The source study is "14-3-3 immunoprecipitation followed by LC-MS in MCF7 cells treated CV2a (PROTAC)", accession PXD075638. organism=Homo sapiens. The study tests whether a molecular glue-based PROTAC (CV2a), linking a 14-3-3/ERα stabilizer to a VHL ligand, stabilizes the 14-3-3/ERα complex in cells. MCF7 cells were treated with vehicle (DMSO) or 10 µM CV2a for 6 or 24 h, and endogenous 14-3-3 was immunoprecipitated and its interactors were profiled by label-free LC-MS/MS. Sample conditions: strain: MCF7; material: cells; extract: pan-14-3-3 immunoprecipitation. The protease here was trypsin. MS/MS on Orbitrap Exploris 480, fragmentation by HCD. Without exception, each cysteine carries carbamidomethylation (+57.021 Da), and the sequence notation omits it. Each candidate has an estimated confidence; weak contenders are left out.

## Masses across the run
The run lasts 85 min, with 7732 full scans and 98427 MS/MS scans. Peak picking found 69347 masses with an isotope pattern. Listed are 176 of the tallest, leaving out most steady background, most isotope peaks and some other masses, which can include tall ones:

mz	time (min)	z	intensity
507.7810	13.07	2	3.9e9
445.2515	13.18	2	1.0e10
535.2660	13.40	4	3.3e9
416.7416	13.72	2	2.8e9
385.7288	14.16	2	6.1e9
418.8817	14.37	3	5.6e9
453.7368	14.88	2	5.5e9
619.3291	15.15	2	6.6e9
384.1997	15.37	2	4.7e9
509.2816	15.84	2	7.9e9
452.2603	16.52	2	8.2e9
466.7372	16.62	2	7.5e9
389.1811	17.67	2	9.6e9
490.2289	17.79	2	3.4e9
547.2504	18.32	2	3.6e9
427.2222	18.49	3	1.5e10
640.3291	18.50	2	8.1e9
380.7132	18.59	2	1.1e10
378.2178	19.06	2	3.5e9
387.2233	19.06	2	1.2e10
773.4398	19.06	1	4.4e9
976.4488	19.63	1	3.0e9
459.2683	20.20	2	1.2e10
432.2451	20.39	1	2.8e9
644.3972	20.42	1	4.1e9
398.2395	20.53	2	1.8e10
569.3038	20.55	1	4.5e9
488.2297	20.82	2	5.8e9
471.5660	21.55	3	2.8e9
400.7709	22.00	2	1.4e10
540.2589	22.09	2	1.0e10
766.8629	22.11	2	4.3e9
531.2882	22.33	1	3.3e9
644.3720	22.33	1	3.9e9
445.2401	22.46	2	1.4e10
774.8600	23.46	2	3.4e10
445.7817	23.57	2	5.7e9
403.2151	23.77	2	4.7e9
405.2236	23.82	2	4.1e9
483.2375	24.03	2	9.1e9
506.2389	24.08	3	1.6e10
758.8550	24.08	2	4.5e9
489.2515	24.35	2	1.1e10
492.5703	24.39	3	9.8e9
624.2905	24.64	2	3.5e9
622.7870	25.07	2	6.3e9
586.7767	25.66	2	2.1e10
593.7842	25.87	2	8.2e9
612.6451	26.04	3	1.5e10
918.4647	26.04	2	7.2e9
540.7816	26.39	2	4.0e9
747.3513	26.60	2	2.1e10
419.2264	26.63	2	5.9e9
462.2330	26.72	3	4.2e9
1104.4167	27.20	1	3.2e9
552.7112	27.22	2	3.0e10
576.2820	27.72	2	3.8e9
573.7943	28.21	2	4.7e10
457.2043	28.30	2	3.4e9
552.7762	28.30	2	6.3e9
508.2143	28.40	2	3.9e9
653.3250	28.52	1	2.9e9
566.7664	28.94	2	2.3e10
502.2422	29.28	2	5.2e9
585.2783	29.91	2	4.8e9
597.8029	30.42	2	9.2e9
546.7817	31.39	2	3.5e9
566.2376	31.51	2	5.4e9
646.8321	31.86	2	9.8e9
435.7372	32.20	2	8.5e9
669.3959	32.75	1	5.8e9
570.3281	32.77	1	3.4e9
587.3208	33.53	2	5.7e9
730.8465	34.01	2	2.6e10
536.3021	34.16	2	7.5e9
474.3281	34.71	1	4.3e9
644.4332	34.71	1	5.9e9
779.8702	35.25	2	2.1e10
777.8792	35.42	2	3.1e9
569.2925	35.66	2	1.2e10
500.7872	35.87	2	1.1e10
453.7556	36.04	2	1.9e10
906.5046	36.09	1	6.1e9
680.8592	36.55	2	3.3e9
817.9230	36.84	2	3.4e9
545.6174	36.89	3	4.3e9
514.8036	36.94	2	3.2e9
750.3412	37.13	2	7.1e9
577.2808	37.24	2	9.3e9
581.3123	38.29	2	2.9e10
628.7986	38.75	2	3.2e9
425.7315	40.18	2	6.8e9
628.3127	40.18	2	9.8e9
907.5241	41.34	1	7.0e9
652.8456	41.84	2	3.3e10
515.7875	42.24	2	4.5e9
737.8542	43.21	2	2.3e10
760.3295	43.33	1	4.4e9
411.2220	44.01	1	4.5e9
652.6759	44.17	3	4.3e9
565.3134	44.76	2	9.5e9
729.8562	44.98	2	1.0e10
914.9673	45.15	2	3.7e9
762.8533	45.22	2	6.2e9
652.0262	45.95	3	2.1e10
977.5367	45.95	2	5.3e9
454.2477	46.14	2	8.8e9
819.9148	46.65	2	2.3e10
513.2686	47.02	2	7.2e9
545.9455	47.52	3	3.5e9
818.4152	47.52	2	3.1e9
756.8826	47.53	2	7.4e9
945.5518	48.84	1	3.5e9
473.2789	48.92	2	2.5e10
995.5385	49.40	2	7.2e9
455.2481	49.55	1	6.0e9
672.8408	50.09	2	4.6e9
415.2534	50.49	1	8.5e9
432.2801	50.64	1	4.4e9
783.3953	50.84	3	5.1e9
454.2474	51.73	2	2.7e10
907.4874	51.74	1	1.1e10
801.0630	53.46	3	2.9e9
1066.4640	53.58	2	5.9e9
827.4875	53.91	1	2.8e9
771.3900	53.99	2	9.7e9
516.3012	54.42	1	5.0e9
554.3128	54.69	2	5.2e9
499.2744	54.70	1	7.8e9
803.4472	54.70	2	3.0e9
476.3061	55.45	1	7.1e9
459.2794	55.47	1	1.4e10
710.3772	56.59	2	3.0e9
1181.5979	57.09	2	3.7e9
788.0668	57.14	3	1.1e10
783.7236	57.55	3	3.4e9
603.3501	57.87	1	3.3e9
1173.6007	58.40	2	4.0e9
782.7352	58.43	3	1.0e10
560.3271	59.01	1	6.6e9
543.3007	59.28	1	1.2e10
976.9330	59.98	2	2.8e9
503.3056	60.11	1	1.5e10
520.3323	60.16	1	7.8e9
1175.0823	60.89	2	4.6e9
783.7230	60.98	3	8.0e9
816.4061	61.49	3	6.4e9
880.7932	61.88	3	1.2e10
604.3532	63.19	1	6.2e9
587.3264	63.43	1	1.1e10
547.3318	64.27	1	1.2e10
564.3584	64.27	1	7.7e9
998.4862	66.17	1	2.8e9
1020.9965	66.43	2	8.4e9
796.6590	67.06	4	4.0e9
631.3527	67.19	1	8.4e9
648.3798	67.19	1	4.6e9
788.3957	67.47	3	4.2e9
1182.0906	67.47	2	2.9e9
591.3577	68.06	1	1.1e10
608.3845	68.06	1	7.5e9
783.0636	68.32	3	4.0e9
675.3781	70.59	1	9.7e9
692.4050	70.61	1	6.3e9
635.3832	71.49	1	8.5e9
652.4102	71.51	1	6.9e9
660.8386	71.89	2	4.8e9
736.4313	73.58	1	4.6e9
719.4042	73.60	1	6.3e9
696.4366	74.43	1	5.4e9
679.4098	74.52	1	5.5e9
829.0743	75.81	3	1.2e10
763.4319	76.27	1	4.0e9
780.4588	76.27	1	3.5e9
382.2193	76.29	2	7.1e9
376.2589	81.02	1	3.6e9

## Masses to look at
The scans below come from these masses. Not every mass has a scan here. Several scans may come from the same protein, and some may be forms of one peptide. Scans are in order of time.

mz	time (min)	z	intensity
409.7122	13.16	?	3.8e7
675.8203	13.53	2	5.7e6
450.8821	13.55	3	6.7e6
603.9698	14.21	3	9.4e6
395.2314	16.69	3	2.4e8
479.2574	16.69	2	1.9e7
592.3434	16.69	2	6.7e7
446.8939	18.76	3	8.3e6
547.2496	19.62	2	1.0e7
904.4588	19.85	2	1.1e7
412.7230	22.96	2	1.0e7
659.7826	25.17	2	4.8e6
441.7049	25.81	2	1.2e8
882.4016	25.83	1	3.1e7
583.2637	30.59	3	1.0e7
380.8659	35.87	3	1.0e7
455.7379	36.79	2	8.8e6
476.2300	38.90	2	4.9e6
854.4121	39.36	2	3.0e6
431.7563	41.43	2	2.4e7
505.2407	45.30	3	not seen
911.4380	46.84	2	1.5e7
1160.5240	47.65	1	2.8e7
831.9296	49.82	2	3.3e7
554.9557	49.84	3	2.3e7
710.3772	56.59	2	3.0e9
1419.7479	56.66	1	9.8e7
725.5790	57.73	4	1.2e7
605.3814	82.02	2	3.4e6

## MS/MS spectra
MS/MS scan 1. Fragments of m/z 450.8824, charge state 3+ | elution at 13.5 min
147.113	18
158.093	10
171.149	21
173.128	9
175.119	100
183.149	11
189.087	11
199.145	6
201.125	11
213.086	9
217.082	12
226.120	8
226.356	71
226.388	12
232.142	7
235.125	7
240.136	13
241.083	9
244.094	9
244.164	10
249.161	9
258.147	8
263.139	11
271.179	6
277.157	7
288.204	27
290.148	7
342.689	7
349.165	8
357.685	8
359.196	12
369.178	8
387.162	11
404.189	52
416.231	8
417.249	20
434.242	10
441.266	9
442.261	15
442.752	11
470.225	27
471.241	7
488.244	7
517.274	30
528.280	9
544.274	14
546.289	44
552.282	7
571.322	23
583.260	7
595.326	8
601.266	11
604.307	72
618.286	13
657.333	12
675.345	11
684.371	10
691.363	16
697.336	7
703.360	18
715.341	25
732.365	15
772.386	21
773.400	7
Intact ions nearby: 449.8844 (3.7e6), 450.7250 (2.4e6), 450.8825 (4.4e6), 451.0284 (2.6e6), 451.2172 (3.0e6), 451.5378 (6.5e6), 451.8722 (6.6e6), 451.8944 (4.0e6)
Top hit: EKETMQSLNDR, near certain, 99%
What each peak is: y1 +R (175.12); y2 +D (290.15); y3 +N (404.19); y4 +L (517.27); y5 +S (604.31); y6 +Q (732.37); b2 +EK (258.15); y1-NH3 (158.09); y3-NH3 (387.16); y6-NH3 (715.34); y6-H2O(2+) (357.69); b2-H2O (240.14); b3-H2O (369.18); b4-H2O (470.23); b5-H2O (601.27); a3 (359.20); internal-SL-CO (173.13); internal-SL (201.13)

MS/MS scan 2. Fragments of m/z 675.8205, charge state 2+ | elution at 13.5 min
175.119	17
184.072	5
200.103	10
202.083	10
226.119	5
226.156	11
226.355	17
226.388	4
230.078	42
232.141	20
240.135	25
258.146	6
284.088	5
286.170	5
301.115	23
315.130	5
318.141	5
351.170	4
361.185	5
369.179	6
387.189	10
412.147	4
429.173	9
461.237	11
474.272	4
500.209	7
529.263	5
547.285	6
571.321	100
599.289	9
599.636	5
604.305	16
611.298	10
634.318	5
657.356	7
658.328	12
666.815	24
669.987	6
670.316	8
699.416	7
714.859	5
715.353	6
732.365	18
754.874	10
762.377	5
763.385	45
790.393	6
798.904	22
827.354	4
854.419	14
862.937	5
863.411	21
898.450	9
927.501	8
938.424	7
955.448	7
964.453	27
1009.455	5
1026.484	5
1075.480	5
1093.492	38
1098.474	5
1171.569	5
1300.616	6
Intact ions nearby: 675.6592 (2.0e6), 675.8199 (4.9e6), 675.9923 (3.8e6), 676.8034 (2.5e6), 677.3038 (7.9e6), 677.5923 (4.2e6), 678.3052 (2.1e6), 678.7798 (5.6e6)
Same neutral mass as scan 1, in a different charge state and at about the same time. Shared peaks include scan 1's b2, y1, y5 and y6.
Top hit: EKETMQSLNDR, near certain, 99%
What each peak is: y1 +R (175.12); y5 (604.31); y6 +Q (732.37); y7 +M (863.41); y8 +T (964.45); y9 +E (1093.49); y10(2+) +K (611.30); b2 +EK (258.15); b3 +E (387.19); y9-H2O (1075.48); b2-H2O (240.14); b3-H2O (369.18); parent-H2O(2+) (666.82)

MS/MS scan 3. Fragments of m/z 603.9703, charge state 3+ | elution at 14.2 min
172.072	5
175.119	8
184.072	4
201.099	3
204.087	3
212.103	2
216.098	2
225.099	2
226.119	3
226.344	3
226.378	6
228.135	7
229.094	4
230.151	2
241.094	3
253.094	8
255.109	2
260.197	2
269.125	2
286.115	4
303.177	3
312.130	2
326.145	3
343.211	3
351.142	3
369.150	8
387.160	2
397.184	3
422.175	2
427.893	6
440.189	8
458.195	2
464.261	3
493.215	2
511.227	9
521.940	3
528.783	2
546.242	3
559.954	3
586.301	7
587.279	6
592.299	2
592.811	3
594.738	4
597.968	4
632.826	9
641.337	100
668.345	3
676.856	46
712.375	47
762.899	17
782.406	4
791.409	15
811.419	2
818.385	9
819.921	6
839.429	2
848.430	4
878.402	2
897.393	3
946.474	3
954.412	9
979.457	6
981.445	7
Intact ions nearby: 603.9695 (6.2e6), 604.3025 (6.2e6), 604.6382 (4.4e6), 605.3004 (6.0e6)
Top hit: GGGGGTAAPQELNNSRPAR, near certain, 99%
What each peak is: y1 +R (175.12); y3 +PA (343.21); y8(2+) (464.26); y9(2+) +E (528.78); y10(2+) +Q (592.81); y11(2+) +P (641.34); y12(2+) +A (676.86); y13(2+) +A (712.38); y14(2+) +T (762.90); y15(2+) +G (791.41); y16(2+) +G (819.92); y17(2+) +G (848.43); b3 +GGG (172.07); b4 +G (229.09); b5 +G (286.12); b6 +T (387.16); b7 +A (458.20); y11-NH3(2+) (632.83); y12-NH3(2+) (668.35); y15-H2O(2+) (782.41); y17-H2O(2+) (839.43); b6-H2O (369.15); b7-H2O (440.19); b8-H2O (511.23); b12-NH3 (979.46); a4 (201.10); parent-H2O(3+) (597.97); internal-GGT (216.10); internal-PQ (226.12); internal-LN (228.14)

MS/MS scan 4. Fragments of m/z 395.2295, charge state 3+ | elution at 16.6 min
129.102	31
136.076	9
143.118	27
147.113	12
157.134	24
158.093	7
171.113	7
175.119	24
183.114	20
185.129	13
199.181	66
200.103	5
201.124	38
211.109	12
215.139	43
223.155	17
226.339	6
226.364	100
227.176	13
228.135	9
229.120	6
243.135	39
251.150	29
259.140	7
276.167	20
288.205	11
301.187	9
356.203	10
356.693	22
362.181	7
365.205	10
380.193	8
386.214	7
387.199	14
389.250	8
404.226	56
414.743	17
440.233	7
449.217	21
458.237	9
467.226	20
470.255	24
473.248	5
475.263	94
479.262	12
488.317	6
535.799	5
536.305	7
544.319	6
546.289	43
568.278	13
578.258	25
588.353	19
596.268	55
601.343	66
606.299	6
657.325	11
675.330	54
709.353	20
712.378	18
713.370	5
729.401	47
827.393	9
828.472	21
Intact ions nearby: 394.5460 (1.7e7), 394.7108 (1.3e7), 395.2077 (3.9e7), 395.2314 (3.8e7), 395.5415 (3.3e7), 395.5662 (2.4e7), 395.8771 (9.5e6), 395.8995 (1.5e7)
Top hit: LLEVQGSRPGK, very likely, 90%
What each peak is: y1 +K (147.11); y3 +PG (301.19); y5 +SR (544.32); y6 +G (601.34); y7 +Q (729.40); y7(2+) (365.21); y8 +V (828.47); y8(2+) (414.74); y9(2+) +E (479.26); y10(2+) +L (535.80); b2 +LL (227.18); y1-H2O (129.10); y7-NH3 (712.38); y7-H2O(2+) (356.20); y7-NH3(2+) (356.69); y9-H2O(2+) (470.26); a2 (199.18); y10(2+) M+1 (536.31)

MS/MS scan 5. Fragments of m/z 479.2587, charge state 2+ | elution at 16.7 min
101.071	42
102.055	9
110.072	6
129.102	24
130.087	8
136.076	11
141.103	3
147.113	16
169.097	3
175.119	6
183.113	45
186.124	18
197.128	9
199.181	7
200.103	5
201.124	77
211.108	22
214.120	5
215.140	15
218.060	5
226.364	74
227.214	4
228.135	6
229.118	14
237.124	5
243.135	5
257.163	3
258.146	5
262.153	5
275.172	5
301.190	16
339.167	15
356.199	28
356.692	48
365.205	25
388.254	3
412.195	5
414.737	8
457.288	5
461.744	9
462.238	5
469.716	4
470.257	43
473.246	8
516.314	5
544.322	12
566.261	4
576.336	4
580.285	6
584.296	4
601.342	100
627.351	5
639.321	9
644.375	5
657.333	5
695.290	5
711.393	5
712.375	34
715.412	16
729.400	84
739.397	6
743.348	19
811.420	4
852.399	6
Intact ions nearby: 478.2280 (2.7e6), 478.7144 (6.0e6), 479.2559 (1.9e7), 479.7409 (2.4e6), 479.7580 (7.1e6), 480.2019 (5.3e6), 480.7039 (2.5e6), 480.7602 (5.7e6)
Compared with scan 4, the neutral mass is about 226.16 Da lighter. The two peak together, so the shorter may have broken off the longer in the ion source. Shared peaks include scan 4's y1, y3, y5, y6, y7, y7(2+) and y8(2+).
Top hit: EVQGSRPGK, near certain, 99%
What each peak is: y1 +K (147.11); y3 +PG (301.19); y4 +R (457.29); y5 +S (544.32); y6 +G (601.34); y7 +Q (729.40); y7(2+) (365.21); y8(2+) +V (414.74); b2 +EV (229.12); b6 (657.33); y1-H2O (129.10); y1-NH3 (130.09); y2-H2O (186.12); y7-H2O (711.39); y7-NH3 (712.38); y7-H2O(2+) (356.20); y7-NH3(2+) (356.69); b2-H2O (211.11); b3-H2O (339.17); b6-H2O (639.32); a1 (102.06); a2 (201.12); parent-H2O(2+) (470.26); internal-VQ (228.14); immonium Q (101.07)

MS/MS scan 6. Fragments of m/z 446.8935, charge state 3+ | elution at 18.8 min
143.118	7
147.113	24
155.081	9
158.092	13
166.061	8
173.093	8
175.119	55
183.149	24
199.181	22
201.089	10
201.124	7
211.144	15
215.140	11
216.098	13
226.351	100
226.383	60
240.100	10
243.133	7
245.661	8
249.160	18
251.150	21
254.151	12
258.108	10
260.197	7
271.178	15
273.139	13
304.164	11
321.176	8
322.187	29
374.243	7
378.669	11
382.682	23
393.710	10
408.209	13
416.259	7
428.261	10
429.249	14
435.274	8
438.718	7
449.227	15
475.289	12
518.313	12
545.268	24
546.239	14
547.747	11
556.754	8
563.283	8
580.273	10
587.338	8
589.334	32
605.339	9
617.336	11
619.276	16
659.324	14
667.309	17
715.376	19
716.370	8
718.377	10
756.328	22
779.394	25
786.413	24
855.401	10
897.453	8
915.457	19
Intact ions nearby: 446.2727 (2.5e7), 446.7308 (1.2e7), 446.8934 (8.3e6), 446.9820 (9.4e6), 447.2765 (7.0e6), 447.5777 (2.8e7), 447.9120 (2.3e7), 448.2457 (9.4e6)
Top hit: LLEQVHGEEER, near certain, 99%
What each peak is: y1 +R (175.12); y2 +E (304.16); y5 +GEE (619.28); y6 +H (756.33); y6(2+) (378.67); y7 +V (855.40); y9(2+) +EQ (556.75); y1-NH3 (158.09); y9-H2O(2+) (547.75); a2 (199.18)
Another precursor seems to contribute: IKEQCPLEAGLHSSSK [z=4] - y1 (147.11); y3 (321.18); y4 (408.21); y5 (545.27); b5 (659.32); y7 (715.38); y8 (786.41); y9 (915.46)

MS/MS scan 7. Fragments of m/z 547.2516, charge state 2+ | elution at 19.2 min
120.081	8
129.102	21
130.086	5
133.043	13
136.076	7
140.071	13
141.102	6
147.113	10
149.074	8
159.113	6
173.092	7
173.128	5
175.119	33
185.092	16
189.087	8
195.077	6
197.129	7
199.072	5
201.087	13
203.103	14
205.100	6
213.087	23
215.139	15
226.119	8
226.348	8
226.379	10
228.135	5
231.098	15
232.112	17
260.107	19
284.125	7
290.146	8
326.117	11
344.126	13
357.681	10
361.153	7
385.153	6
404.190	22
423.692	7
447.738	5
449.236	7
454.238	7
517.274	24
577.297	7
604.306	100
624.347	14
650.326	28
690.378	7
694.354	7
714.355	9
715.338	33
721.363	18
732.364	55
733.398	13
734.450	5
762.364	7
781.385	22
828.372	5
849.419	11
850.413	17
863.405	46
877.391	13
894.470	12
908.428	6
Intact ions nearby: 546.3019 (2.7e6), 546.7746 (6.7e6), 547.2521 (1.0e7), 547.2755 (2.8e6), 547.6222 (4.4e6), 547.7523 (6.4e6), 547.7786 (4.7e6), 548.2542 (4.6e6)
Compared with scan 1, the neutral mass is about 257.14 Da lighter. The peaks in common include scan 1's y1, y2, y3, y4, y5 and y6.
Top hit: ETMQSLNDR, near certain, 99%
What each peak is: y1 +R (175.12); y2 +D (290.15); y3 +N (404.19); y4 +L (517.27); y5 +S (604.31); y6 +Q (732.36); y7 +M (863.41); b2 +ET (231.10); y6-H2O (714.36); y6-NH3 (715.34); y6-H2O(2+) (357.68); y7-NH3(2+) (423.69); b2-H2O (213.09); b3-H2O (344.13); a2 (203.10); internal-LN (228.14); internal-MQ-CO (232.11); internal-MQ (260.11); internal-TMQ (361.15)

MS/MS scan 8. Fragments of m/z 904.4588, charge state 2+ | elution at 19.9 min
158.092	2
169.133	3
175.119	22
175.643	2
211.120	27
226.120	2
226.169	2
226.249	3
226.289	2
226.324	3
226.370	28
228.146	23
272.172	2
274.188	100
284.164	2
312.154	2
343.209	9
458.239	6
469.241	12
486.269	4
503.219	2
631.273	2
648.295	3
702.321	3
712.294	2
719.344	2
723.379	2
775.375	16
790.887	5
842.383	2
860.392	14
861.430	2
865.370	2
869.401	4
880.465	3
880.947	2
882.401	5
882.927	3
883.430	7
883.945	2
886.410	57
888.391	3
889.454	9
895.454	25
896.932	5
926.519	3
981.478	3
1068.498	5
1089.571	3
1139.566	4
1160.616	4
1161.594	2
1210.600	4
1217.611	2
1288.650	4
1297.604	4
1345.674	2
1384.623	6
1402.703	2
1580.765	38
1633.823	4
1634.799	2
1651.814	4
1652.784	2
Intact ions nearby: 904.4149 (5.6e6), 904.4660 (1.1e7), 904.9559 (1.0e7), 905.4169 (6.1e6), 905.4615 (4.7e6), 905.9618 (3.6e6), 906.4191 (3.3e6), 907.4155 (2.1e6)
Top hit: ARPVSSAASVYAGAGGSGSR, near certain, 99%
What each peak is: y1 +R (175.12); y8 (648.30); y9 +A (719.34); y10 +Y (882.40); y11 +V (981.48); y12 +S (1068.50); y13 +A (1139.57); y14 +A (1210.60); y15 +S (1297.60); y16 +S (1384.62); y18 +PV (1580.77); y18(2+) (790.89); b2 +AR (228.15); b10 (926.52); b11 +Y (1089.57); b12 +A (1160.62); b13 +G (1217.61); b14 +A (1288.65); b15 +G (1345.67); b16 +G (1402.70); b19 +SGS (1633.82); y1-NH3 (158.09); y6-NH3 (503.22); y8-NH3 (631.27); y9-NH3 (702.32); y10-NH3 (865.37); b2-NH3 (211.12); b8-NH3 (723.38); parent-H2O(2+) (895.45)

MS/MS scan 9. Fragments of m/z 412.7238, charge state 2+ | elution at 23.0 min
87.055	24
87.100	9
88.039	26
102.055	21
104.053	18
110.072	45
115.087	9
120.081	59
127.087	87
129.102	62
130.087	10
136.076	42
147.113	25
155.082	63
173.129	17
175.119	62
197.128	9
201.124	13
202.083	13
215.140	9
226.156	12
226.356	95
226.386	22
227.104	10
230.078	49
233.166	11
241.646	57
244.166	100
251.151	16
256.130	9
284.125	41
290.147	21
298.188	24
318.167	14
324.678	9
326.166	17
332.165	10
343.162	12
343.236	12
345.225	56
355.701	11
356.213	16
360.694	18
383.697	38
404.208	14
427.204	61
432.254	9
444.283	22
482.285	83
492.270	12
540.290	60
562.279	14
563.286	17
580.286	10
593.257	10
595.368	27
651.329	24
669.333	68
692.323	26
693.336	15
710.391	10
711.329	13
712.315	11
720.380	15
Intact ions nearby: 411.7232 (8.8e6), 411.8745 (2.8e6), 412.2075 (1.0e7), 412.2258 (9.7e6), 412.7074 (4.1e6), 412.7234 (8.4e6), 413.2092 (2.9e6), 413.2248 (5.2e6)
Top hit: NDIHGLR, very likely, 95%
What each peak is: y1 +R (175.12); y3 +GL (345.23); y4 +H (482.29); y4(2+) (241.65); y5 +I (595.37); y5(2+) (298.19); y6 +D (710.39); y6(2+) (355.70); b2 +ND (230.08); b3 +I (343.16); a1 (87.06); a2 (202.08); parent-NH3(2+) (404.21); immonium D (88.04); immonium H (110.07)

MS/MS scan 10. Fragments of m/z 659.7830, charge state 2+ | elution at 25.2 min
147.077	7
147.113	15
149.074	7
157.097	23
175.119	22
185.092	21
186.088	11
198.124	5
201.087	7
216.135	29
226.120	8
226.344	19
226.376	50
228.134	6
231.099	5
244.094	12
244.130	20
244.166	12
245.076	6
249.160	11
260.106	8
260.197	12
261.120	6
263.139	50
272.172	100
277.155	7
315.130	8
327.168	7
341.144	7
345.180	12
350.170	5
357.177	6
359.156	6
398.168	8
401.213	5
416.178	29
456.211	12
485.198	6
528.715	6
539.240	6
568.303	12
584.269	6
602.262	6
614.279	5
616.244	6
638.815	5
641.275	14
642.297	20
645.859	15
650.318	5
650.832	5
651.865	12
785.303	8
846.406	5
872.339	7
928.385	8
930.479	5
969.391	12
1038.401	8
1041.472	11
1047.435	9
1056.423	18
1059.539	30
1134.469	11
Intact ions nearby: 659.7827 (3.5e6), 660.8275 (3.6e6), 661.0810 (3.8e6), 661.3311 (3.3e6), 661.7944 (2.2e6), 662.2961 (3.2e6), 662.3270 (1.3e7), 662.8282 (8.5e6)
Top hit: SPSSQETHDSPF, near certain, 99%
What each peak is: y2 +PF (263.14); y3 +S (350.17); y5 +HD (602.26); y9 (1047.44); y10 +S (1134.47); b2 +SP (185.09); b4 +SS (359.16); b9 (969.39); b9(2+) (485.20); b10 +S (1056.42); b10(2+) (528.72); b4-H2O (341.14); a2 (157.10); a3 (244.13)

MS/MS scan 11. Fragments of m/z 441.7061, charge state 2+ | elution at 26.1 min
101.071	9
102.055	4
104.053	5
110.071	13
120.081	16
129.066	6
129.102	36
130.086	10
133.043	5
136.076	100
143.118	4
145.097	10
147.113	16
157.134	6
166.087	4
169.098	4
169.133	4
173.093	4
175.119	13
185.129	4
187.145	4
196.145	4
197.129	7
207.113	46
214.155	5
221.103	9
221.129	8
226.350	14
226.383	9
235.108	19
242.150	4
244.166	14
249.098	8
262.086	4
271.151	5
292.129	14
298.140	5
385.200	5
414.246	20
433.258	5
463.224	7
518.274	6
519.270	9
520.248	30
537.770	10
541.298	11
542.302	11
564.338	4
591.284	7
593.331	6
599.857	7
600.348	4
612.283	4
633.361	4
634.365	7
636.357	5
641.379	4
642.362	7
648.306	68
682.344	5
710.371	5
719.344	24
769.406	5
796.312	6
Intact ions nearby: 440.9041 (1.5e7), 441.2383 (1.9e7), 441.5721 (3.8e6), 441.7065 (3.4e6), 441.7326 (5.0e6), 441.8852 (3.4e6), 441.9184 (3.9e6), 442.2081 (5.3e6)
Relative to scan 8, this peptide measures about 925.51 Da lighter. The peaks in common include that scan's y1, y8 and y9. Shifted by that mass: scan 8's b12 to 235.11 (b2 here).
Top hit: YAGAGGSGSR, near certain, 99%
What each peak is: y1 +R (175.12); y5 (463.22); y6 +G (520.25); y7 +A (591.28); y8 +G (648.31); y9 +A (719.34); b2 +YA (235.11); b3 +G (292.13); a2 (207.11); internal-AG-CO (101.07); internal-AG (129.07); immonium Y (136.08)

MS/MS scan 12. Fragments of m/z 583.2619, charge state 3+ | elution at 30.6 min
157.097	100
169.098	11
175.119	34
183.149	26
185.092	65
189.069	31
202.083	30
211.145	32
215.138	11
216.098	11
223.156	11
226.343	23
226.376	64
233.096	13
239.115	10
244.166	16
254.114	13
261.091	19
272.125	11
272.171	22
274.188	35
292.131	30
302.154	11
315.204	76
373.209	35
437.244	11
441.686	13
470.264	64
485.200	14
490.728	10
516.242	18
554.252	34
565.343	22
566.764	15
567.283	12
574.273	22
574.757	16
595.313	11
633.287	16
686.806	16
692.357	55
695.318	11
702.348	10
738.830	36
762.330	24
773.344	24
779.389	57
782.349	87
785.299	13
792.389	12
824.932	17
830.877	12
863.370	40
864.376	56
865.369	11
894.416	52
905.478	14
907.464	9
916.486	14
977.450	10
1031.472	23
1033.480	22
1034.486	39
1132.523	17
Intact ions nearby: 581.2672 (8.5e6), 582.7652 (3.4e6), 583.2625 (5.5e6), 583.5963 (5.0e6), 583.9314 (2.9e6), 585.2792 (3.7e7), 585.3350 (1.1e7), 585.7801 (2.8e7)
Relative to scan 10, this peptide measures about 429.21 Da heavier. Shared peaks include scan 10's b2 and b9(2+). Moved by the same mass: that scan's y2 to 692.36 (y5 here), y3 to 779.39 (y6 here), y5 to 1031.47 (y8 here).
Top hit: SPSSQETHDSPFCLR, near certain, 99%
What each peak is: y1 +R (175.12); y5 (692.36); y6 +S (779.39); y7 +D (894.42); y8 +H (1031.47); y8(2+) (516.24); y9 +T (1132.52); y9(2+) (566.76); y11(2+) +QE (695.32); y12(2+) +S (738.83); y13(2+) +S (782.35); y14(2+) +P (830.88); y14(3+) (554.25); b2 +SP (185.09); b3 +S (272.13); b9(2+) (485.20); y11-NH3(2+) (686.81); y13-H2O(2+) (773.34); b3-H2O (254.11); a2 (157.10)
Another precursor seems to contribute: MGLTEDEDVR [z=2] - b2 (189.07); y2 (274.19); b3 (302.15); y5 (633.29); y6 (762.33); y7 (863.37); y9 (1033.48)

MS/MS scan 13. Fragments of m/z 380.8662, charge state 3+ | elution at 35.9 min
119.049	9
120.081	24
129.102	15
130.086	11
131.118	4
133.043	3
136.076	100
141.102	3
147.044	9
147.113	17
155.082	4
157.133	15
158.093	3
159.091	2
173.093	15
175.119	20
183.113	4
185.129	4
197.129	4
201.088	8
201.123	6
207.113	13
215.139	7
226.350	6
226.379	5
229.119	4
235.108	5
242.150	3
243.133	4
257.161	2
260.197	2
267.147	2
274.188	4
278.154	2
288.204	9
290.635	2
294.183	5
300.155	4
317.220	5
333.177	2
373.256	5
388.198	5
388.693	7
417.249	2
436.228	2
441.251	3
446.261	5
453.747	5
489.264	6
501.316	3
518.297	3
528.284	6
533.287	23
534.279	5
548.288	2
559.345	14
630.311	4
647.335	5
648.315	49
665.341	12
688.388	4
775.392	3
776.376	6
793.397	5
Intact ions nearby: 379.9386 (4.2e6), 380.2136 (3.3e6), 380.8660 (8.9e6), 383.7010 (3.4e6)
Top hit: FSLQFEELK, very likely, 90%
What each peak is: y1 +K (147.11); y2 +L (260.20); y5 +FEE (665.34); y5(2+) (333.18); y6 +Q (793.40); y7(2+) +L (453.75); b2 +FS (235.11); y1-H2O (129.10); y1-NH3 (130.09); y5-H2O (647.34); y5-NH3 (648.32); y6-H2O (775.39); y6-NH3 (776.38); y6-H2O(2+) (388.20); y6-NH3(2+) (388.69); a2 (207.11); immonium F (120.08)

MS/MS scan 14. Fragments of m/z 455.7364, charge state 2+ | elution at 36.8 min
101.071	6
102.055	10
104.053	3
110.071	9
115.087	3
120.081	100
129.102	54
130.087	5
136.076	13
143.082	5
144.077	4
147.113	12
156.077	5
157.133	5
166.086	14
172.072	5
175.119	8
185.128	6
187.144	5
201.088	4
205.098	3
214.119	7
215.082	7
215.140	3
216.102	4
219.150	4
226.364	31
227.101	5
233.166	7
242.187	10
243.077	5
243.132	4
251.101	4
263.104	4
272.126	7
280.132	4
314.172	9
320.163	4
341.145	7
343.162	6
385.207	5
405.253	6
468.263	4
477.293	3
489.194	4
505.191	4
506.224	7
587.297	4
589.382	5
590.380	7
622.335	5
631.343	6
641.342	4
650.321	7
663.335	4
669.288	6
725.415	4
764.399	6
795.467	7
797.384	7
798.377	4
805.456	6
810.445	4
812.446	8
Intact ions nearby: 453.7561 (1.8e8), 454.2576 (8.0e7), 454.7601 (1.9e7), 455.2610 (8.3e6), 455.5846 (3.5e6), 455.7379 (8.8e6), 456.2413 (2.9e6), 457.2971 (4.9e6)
Top hit: IKYPENF, very likely, 95%
What each peak is: y1 +F (166.09); y2 +N (280.13); y4 +PE (506.22); y5 +Y (669.29); y6 +K (797.38); b2 +IK (242.19); b3 +Y (405.25); b5 +PE (631.34); y2-NH3 (263.10); y4-NH3 (489.19); internal-PEN (341.15); immonium E (102.06); immonium F (120.08); immonium Y (136.08)

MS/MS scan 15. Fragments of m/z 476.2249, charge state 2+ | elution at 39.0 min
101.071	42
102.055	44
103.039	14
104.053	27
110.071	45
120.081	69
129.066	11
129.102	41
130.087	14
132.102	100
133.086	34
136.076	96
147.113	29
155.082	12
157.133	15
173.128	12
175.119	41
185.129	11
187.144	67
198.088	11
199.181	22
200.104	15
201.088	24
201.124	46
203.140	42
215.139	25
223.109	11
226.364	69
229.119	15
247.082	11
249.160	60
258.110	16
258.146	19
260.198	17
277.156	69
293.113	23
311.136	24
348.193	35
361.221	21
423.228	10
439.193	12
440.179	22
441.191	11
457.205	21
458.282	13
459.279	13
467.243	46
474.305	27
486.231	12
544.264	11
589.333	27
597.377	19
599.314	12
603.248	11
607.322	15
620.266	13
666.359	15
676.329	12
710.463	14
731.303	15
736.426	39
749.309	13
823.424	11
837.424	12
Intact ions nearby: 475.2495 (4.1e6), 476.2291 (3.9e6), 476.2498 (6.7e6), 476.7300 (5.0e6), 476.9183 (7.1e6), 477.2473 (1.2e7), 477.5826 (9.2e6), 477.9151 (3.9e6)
Top hit: QAQEYEAL, near certain, 98%
What each peak is: y1 +L (132.10); y2 +A (203.14); b2 +QA (200.10); b4 +QE (457.21); b5 +Y (620.27); b6 +E (749.31); y2-H2O (185.13); b3-NH3 (311.14); b4-H2O (439.19); b4-NH3 (440.18); b5-NH3 (603.25); b6-H2O (731.30); a1 (101.07); immonium E (102.06); immonium Y (136.08)

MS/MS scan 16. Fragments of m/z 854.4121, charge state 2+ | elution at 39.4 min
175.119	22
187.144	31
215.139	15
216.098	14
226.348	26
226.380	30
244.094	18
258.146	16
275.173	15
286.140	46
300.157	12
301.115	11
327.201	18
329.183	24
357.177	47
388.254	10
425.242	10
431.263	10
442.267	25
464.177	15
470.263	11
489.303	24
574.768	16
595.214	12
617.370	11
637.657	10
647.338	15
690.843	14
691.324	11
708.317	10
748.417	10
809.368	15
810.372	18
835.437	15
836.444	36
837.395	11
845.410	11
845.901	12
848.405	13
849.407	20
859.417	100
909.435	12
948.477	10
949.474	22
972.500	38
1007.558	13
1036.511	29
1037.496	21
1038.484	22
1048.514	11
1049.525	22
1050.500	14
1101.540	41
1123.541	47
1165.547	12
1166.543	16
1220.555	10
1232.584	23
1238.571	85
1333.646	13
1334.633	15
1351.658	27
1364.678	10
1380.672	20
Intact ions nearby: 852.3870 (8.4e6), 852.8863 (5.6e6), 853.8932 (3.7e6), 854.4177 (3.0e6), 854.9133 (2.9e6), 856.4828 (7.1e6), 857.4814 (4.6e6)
Top hit: LGDALDSSNSMQTIQK, near certain, 99%
What each peak is: y2 +QK (275.17); y3 +I (388.25); y4 +T (489.30); y5 +Q (617.37); y7 +SM (835.44); y8 +N (949.47); y9 +S (1036.51); y10 +S (1123.54); y11 +D (1238.57); y12 +L (1351.66); b3 +LGD (286.14); b4 +A (357.18); b5 +L (470.26); y11-H2O (1220.56); y12-H2O (1333.65); y12-NH3 (1334.63); a3 (258.15); a4 (329.18); a5 (442.27); parent-H2O(2+) (845.41); parent-NH3(2+) (845.90); internal-GDA (244.09); internal-DAL (300.16)

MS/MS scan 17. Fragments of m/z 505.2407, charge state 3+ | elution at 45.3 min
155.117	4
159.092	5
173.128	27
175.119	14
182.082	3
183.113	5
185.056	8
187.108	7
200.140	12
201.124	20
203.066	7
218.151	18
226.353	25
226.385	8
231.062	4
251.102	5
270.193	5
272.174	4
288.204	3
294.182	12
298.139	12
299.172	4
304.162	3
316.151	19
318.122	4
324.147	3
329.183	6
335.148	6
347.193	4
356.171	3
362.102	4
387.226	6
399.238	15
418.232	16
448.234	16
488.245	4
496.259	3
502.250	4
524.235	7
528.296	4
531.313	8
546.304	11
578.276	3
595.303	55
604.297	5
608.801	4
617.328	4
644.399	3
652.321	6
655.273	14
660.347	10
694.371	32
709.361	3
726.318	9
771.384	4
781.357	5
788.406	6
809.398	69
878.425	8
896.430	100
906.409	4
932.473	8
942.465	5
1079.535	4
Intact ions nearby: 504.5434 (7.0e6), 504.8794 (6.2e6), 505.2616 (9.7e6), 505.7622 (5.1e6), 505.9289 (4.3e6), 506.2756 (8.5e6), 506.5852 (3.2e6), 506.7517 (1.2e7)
Top hit: RLEFNQAMDDFK, very likely, 90%
What each peak is: y2 +FK (294.18); y4 +DD (524.24); y5 +M (655.27); y6 +A (726.32); b2 +RL (270.19); b3 +E (399.24); b4 +F (546.30); b5 +N (660.35); b6 +Q (788.41); b4-H2O (528.30); b6-NH3 (771.38)
Another precursor seems to contribute: ISDVFLCR [z=2] - y1 (175.12); b2 (201.12); b3 (316.15); y2 (335.15); y3 (448.23); y4 (595.30); y5 (694.37); y6 (809.40); y7 (896.43)

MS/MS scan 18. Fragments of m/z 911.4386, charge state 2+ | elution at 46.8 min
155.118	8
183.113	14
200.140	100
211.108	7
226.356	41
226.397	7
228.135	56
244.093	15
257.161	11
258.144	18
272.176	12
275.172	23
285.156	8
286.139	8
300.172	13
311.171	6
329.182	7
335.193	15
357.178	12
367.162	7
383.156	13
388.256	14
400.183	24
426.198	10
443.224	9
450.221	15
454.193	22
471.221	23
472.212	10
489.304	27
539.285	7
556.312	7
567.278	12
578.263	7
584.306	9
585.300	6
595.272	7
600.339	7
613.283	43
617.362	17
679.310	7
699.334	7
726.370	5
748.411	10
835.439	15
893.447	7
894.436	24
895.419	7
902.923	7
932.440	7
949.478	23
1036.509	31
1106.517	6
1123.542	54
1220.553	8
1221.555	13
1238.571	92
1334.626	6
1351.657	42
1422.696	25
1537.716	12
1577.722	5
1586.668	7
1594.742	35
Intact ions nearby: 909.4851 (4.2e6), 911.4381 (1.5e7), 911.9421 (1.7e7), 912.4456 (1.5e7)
Relative to scan 16, this peptide measures about 114.05 Da heavier. Shared peaks include scan 16's y4, y5, y7, y8, y9, y10, y11 and y12. Moved by the same mass: scan 16's b3 to 400.18 (b4 here), b4 to 471.22 (b5 here), b5 to 584.31 (b6 here).
Top hit: NLGDALDSSNSMQTIQK, near certain, 99%
What each peak is: y2 +QK (275.17); y3 +I (388.26); y4 +T (489.30); y5 +Q (617.36); y7 +SM (835.44); y8 +N (949.48); y9 +S (1036.51); y10 +S (1123.54); y11 +D (1238.57); y12 +L (1351.66); y13 +A (1422.70); y14 +D (1537.72); y15 +G (1594.74); b2 +NL (228.14); b3 +G (285.16); b4 +D (400.18); b5 +A (471.22); b6 +L (584.31); b7 +D (699.33); y2-NH3 (258.14); y5-NH3 (600.34); y10-NH3 (1106.52); y11-H2O (1220.55); y12-NH3 (1334.63); y15-NH3 (1577.72); b2-NH3 (211.11); b4-NH3 (383.16); b5-NH3 (454.19); b6-NH3 (567.28); a2 (200.14); a3 (257.16); a5 (443.22); a6 (556.31); parent-NH3(2+) (902.92); internal-GDA (244.09); internal-LGD (286.14); internal-LGDA (357.18)

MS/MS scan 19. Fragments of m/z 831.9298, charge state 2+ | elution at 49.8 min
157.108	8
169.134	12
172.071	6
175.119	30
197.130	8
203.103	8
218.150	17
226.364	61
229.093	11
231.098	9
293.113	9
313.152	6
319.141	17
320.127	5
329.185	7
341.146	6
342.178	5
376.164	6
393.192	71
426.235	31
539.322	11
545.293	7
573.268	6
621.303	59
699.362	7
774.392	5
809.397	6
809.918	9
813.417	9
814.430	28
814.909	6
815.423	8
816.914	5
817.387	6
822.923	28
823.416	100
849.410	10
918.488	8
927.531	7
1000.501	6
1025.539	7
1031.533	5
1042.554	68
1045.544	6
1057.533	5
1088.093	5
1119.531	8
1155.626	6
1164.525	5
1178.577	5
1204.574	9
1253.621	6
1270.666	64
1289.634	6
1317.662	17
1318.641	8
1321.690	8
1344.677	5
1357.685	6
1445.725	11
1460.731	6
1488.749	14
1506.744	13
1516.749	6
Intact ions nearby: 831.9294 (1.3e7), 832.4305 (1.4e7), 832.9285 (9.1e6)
Top hit: RTVQSLEIDLDSMR, near certain, 99%
What each peak is: y1 +R (175.12); y3 +SM (393.19); y5 +LD (621.30); y7 +ID (849.41); y10 +SLE (1178.58); y13 +TVQ (1506.74); b7 (814.43); b8 +I (927.53); b9 +D (1042.55); b10 +L (1155.63); b11 +D (1270.67); b12 +S (1357.69); b13 +M (1488.75); y1-H2O (157.11); y3-NH3 (376.16); b9-NH3 (1025.54); b11-NH3 (1253.62); parent-H2O(2+) (822.92); parent-NH3(2+) (823.42); internal-TVQ (329.19)

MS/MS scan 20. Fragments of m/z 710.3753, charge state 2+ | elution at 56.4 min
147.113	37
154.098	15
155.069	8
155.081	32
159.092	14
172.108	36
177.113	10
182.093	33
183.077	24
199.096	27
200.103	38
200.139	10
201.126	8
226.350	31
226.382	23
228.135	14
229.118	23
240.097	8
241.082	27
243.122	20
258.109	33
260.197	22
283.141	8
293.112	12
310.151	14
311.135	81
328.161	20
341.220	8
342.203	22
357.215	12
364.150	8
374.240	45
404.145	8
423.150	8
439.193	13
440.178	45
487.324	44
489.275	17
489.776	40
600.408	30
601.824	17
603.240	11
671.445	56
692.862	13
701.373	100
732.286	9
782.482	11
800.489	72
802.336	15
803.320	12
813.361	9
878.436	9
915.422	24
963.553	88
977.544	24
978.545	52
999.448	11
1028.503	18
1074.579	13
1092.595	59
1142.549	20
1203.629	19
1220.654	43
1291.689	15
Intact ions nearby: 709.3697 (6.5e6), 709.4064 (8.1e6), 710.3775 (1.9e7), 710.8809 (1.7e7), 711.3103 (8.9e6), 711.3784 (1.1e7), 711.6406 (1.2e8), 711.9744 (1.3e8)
Relative to scan 15, this peptide measures about 468.30 Da heavier. The peaks in common include scan 15's b2. Shifted by that mass: that scan's y1 to 600.41 (y5 here), y2 to 671.45 (y6 here).
Top hit: QAQEYEALLNIK, near certain, 99%
What each peak is: y1 +K (147.11); y2 +I (260.20); y3 +N (374.24); y4 +L (487.32); y5 +L (600.41); y6 +A (671.45); y7 +E (800.49); y8 +Y (963.55); y9 +E (1092.60); y10 +Q (1220.65); y11 +A (1291.69); b2 +QA (200.10); b3 +Q (328.16); y3-NH3 (357.22); y7-H2O (782.48); y9-H2O (1074.58); y10-NH3 (1203.63); y10-H2O(2+) (601.82); b2-H2O (182.09); b2-NH3 (183.08); b3-H2O (310.15); b3-NH3 (311.14); b4-H2O (439.19); b4-NH3 (440.18); b5-NH3 (603.24); b6-NH3 (732.29); b7-H2O (802.34); b7-NH3 (803.32); b8-H2O (915.42); b9-H2O (1028.50); b10-H2O (1142.55); a2 (172.11); parent-H2O(2+) (701.37); internal-LN-CO (200.14); internal-LN (228.14); internal-QE-H2O (240.10); internal-QE (258.11); internal-EY (293.11); internal-LLN (341.22); internal-YEA (364.15)

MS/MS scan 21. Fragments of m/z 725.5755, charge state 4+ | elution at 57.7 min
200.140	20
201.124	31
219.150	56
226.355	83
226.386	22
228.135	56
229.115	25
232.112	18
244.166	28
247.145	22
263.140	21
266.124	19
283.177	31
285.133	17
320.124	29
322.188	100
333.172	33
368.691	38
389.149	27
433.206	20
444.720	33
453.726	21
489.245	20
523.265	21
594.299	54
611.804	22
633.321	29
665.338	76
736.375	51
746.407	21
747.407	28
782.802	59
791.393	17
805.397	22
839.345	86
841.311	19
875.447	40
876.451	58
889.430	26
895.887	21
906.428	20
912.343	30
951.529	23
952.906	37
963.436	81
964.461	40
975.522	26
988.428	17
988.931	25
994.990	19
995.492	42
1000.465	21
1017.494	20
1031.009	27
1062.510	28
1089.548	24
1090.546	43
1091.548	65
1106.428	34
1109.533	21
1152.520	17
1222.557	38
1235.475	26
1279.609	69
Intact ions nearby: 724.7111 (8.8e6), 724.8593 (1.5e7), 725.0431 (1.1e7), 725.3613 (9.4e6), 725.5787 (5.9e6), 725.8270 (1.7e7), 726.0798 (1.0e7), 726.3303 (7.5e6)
Top hit: HQSLGAAASTANLLDDVEGHACDEDFR, near certain, 99%
What each peak is: y2 +FR (322.19); y6 (841.31); y7 +A (912.34); y9 +GH (1106.43); y10 +E (1235.48); y13(2+) +DDV (782.80); y14(2+) +L (839.35); y15(2+) +L (895.89); y16(2+) +N (952.91); y17(2+) +A (988.43); b2 +HQ (266.12); b5 +SLG (523.27); b6 +A (594.30); b7 +A (665.34); b7(2+) (333.17); b8 +A (736.38); b8(2+) (368.69); b11 +STA (995.49); b12 +N (1109.53); b9-H2O (805.40); b10-H2O(2+) (453.73); b11-H2O(2+) (489.25); internal-SL (201.12); y17(2+) M+1 (988.93)
Another precursor seems to contribute: VAGMDVELTVEER [z=2] - b3 (228.14); y3 (433.21); y5 (633.32); y6 (746.41); y7 (875.45); y9 (1089.55)

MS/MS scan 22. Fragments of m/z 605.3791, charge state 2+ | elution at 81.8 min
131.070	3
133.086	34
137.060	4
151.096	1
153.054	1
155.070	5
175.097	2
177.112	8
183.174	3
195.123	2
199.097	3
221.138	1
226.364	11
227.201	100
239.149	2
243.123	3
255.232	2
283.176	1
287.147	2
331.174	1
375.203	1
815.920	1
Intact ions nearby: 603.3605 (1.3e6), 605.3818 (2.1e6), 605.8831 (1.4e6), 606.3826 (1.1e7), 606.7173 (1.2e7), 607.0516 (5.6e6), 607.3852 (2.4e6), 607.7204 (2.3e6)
Top hit: none found

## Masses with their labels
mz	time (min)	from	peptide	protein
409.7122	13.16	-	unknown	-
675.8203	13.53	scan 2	EKETMQSLNDR	KRT18 (or a close relative)
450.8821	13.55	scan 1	EKETMQSLNDR	KRT18 (or a close relative)
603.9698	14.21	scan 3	GGGGGTAAPQELNNSRPAR	CUEDC1
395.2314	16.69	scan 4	LLEVQGSRPGK	PPP1CA
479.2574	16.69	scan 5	EVQGSRPGK	PPP1CA
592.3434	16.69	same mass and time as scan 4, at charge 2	LLEVQGSRPGK	PPP1CA
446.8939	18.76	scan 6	LLEQVHGEEER	BSPRY
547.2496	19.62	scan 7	ETMQSLNDR	KRT18 (or a close relative)
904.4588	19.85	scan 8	ARPVSSAASVYAGAGGSGSR	KRT18 (or a close relative)
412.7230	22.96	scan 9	NDIHGLR	KRT18 (or a close relative)
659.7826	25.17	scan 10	SPSSQETHDSPF	DEPTOR
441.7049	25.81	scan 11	YAGAGGSGSR	KRT18 (or a close relative)
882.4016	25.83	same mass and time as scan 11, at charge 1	YAGAGGSGSR	KRT18 (or a close relative)
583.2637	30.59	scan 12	SPSSQETHDSPFCLR	DEPTOR
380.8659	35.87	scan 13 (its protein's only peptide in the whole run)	FSLQFEELK	PTPRO (rests on one peptide)
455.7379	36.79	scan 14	IKYPENF	PPP1CA (or a close relative)
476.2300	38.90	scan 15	QAQEYEAL	KRT18 (or a close relative)
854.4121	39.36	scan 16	LGDALDSSNSMQTIQK	KRT18 (or a close relative)
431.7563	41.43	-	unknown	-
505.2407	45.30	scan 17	RLEFNQAMDDFK	CUEDC1
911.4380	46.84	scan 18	NLGDALDSSNSMQTIQK	KRT18 (or a close relative)
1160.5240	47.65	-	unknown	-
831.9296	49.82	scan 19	RTVQSLEIDLDSMR	KRT18 (or a close relative)
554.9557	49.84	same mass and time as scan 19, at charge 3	RTVQSLEIDLDSMR	KRT18 (or a close relative)
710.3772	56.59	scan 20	QAQEYEALLNIK	KRT18 (or a close relative)
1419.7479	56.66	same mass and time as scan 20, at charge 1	QAQEYEALLNIK	KRT18 (or a close relative)
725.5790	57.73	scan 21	HQSLGAAASTANLLDDVEGHACDEDFR	CUEDC1
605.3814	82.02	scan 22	unknown	-

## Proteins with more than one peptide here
- Scans 1, 2, 7, 8, 9, 11, 15, 16, 18, 19 and 20: 10 peptides of Keratin, type I cytoskeletal 18 (KRT18, P05783). These scans cover residues 26-45, 80-90, 180-186, 301-314, 359-370 and 391-407 of its 430 residues. 2 of the peptides could also come from a close relative.
- Scans 3, 17 and 21: 3 peptides of CUE domain-containing protein 1 (CUEDC1, Q9NWM3). These scans cover residues 22-40, 44-55 and 343-369 of its 386 residues.
- Scans 4, 5 and 14: 3 peptides of Serine/threonine-protein phosphatase PP1-alpha catalytic subunit (PPP1CA, P62136). These scans cover residues 16-26 and 112-118 of its 330 residues. 1 of the peptides could also come from a close relative.
- Scans 10 and 12: 2 peptides of DEP domain-containing mTOR-interacting protein (DEPTOR, Q8TB45). These scans cover residues 235-249 of its 409 residues.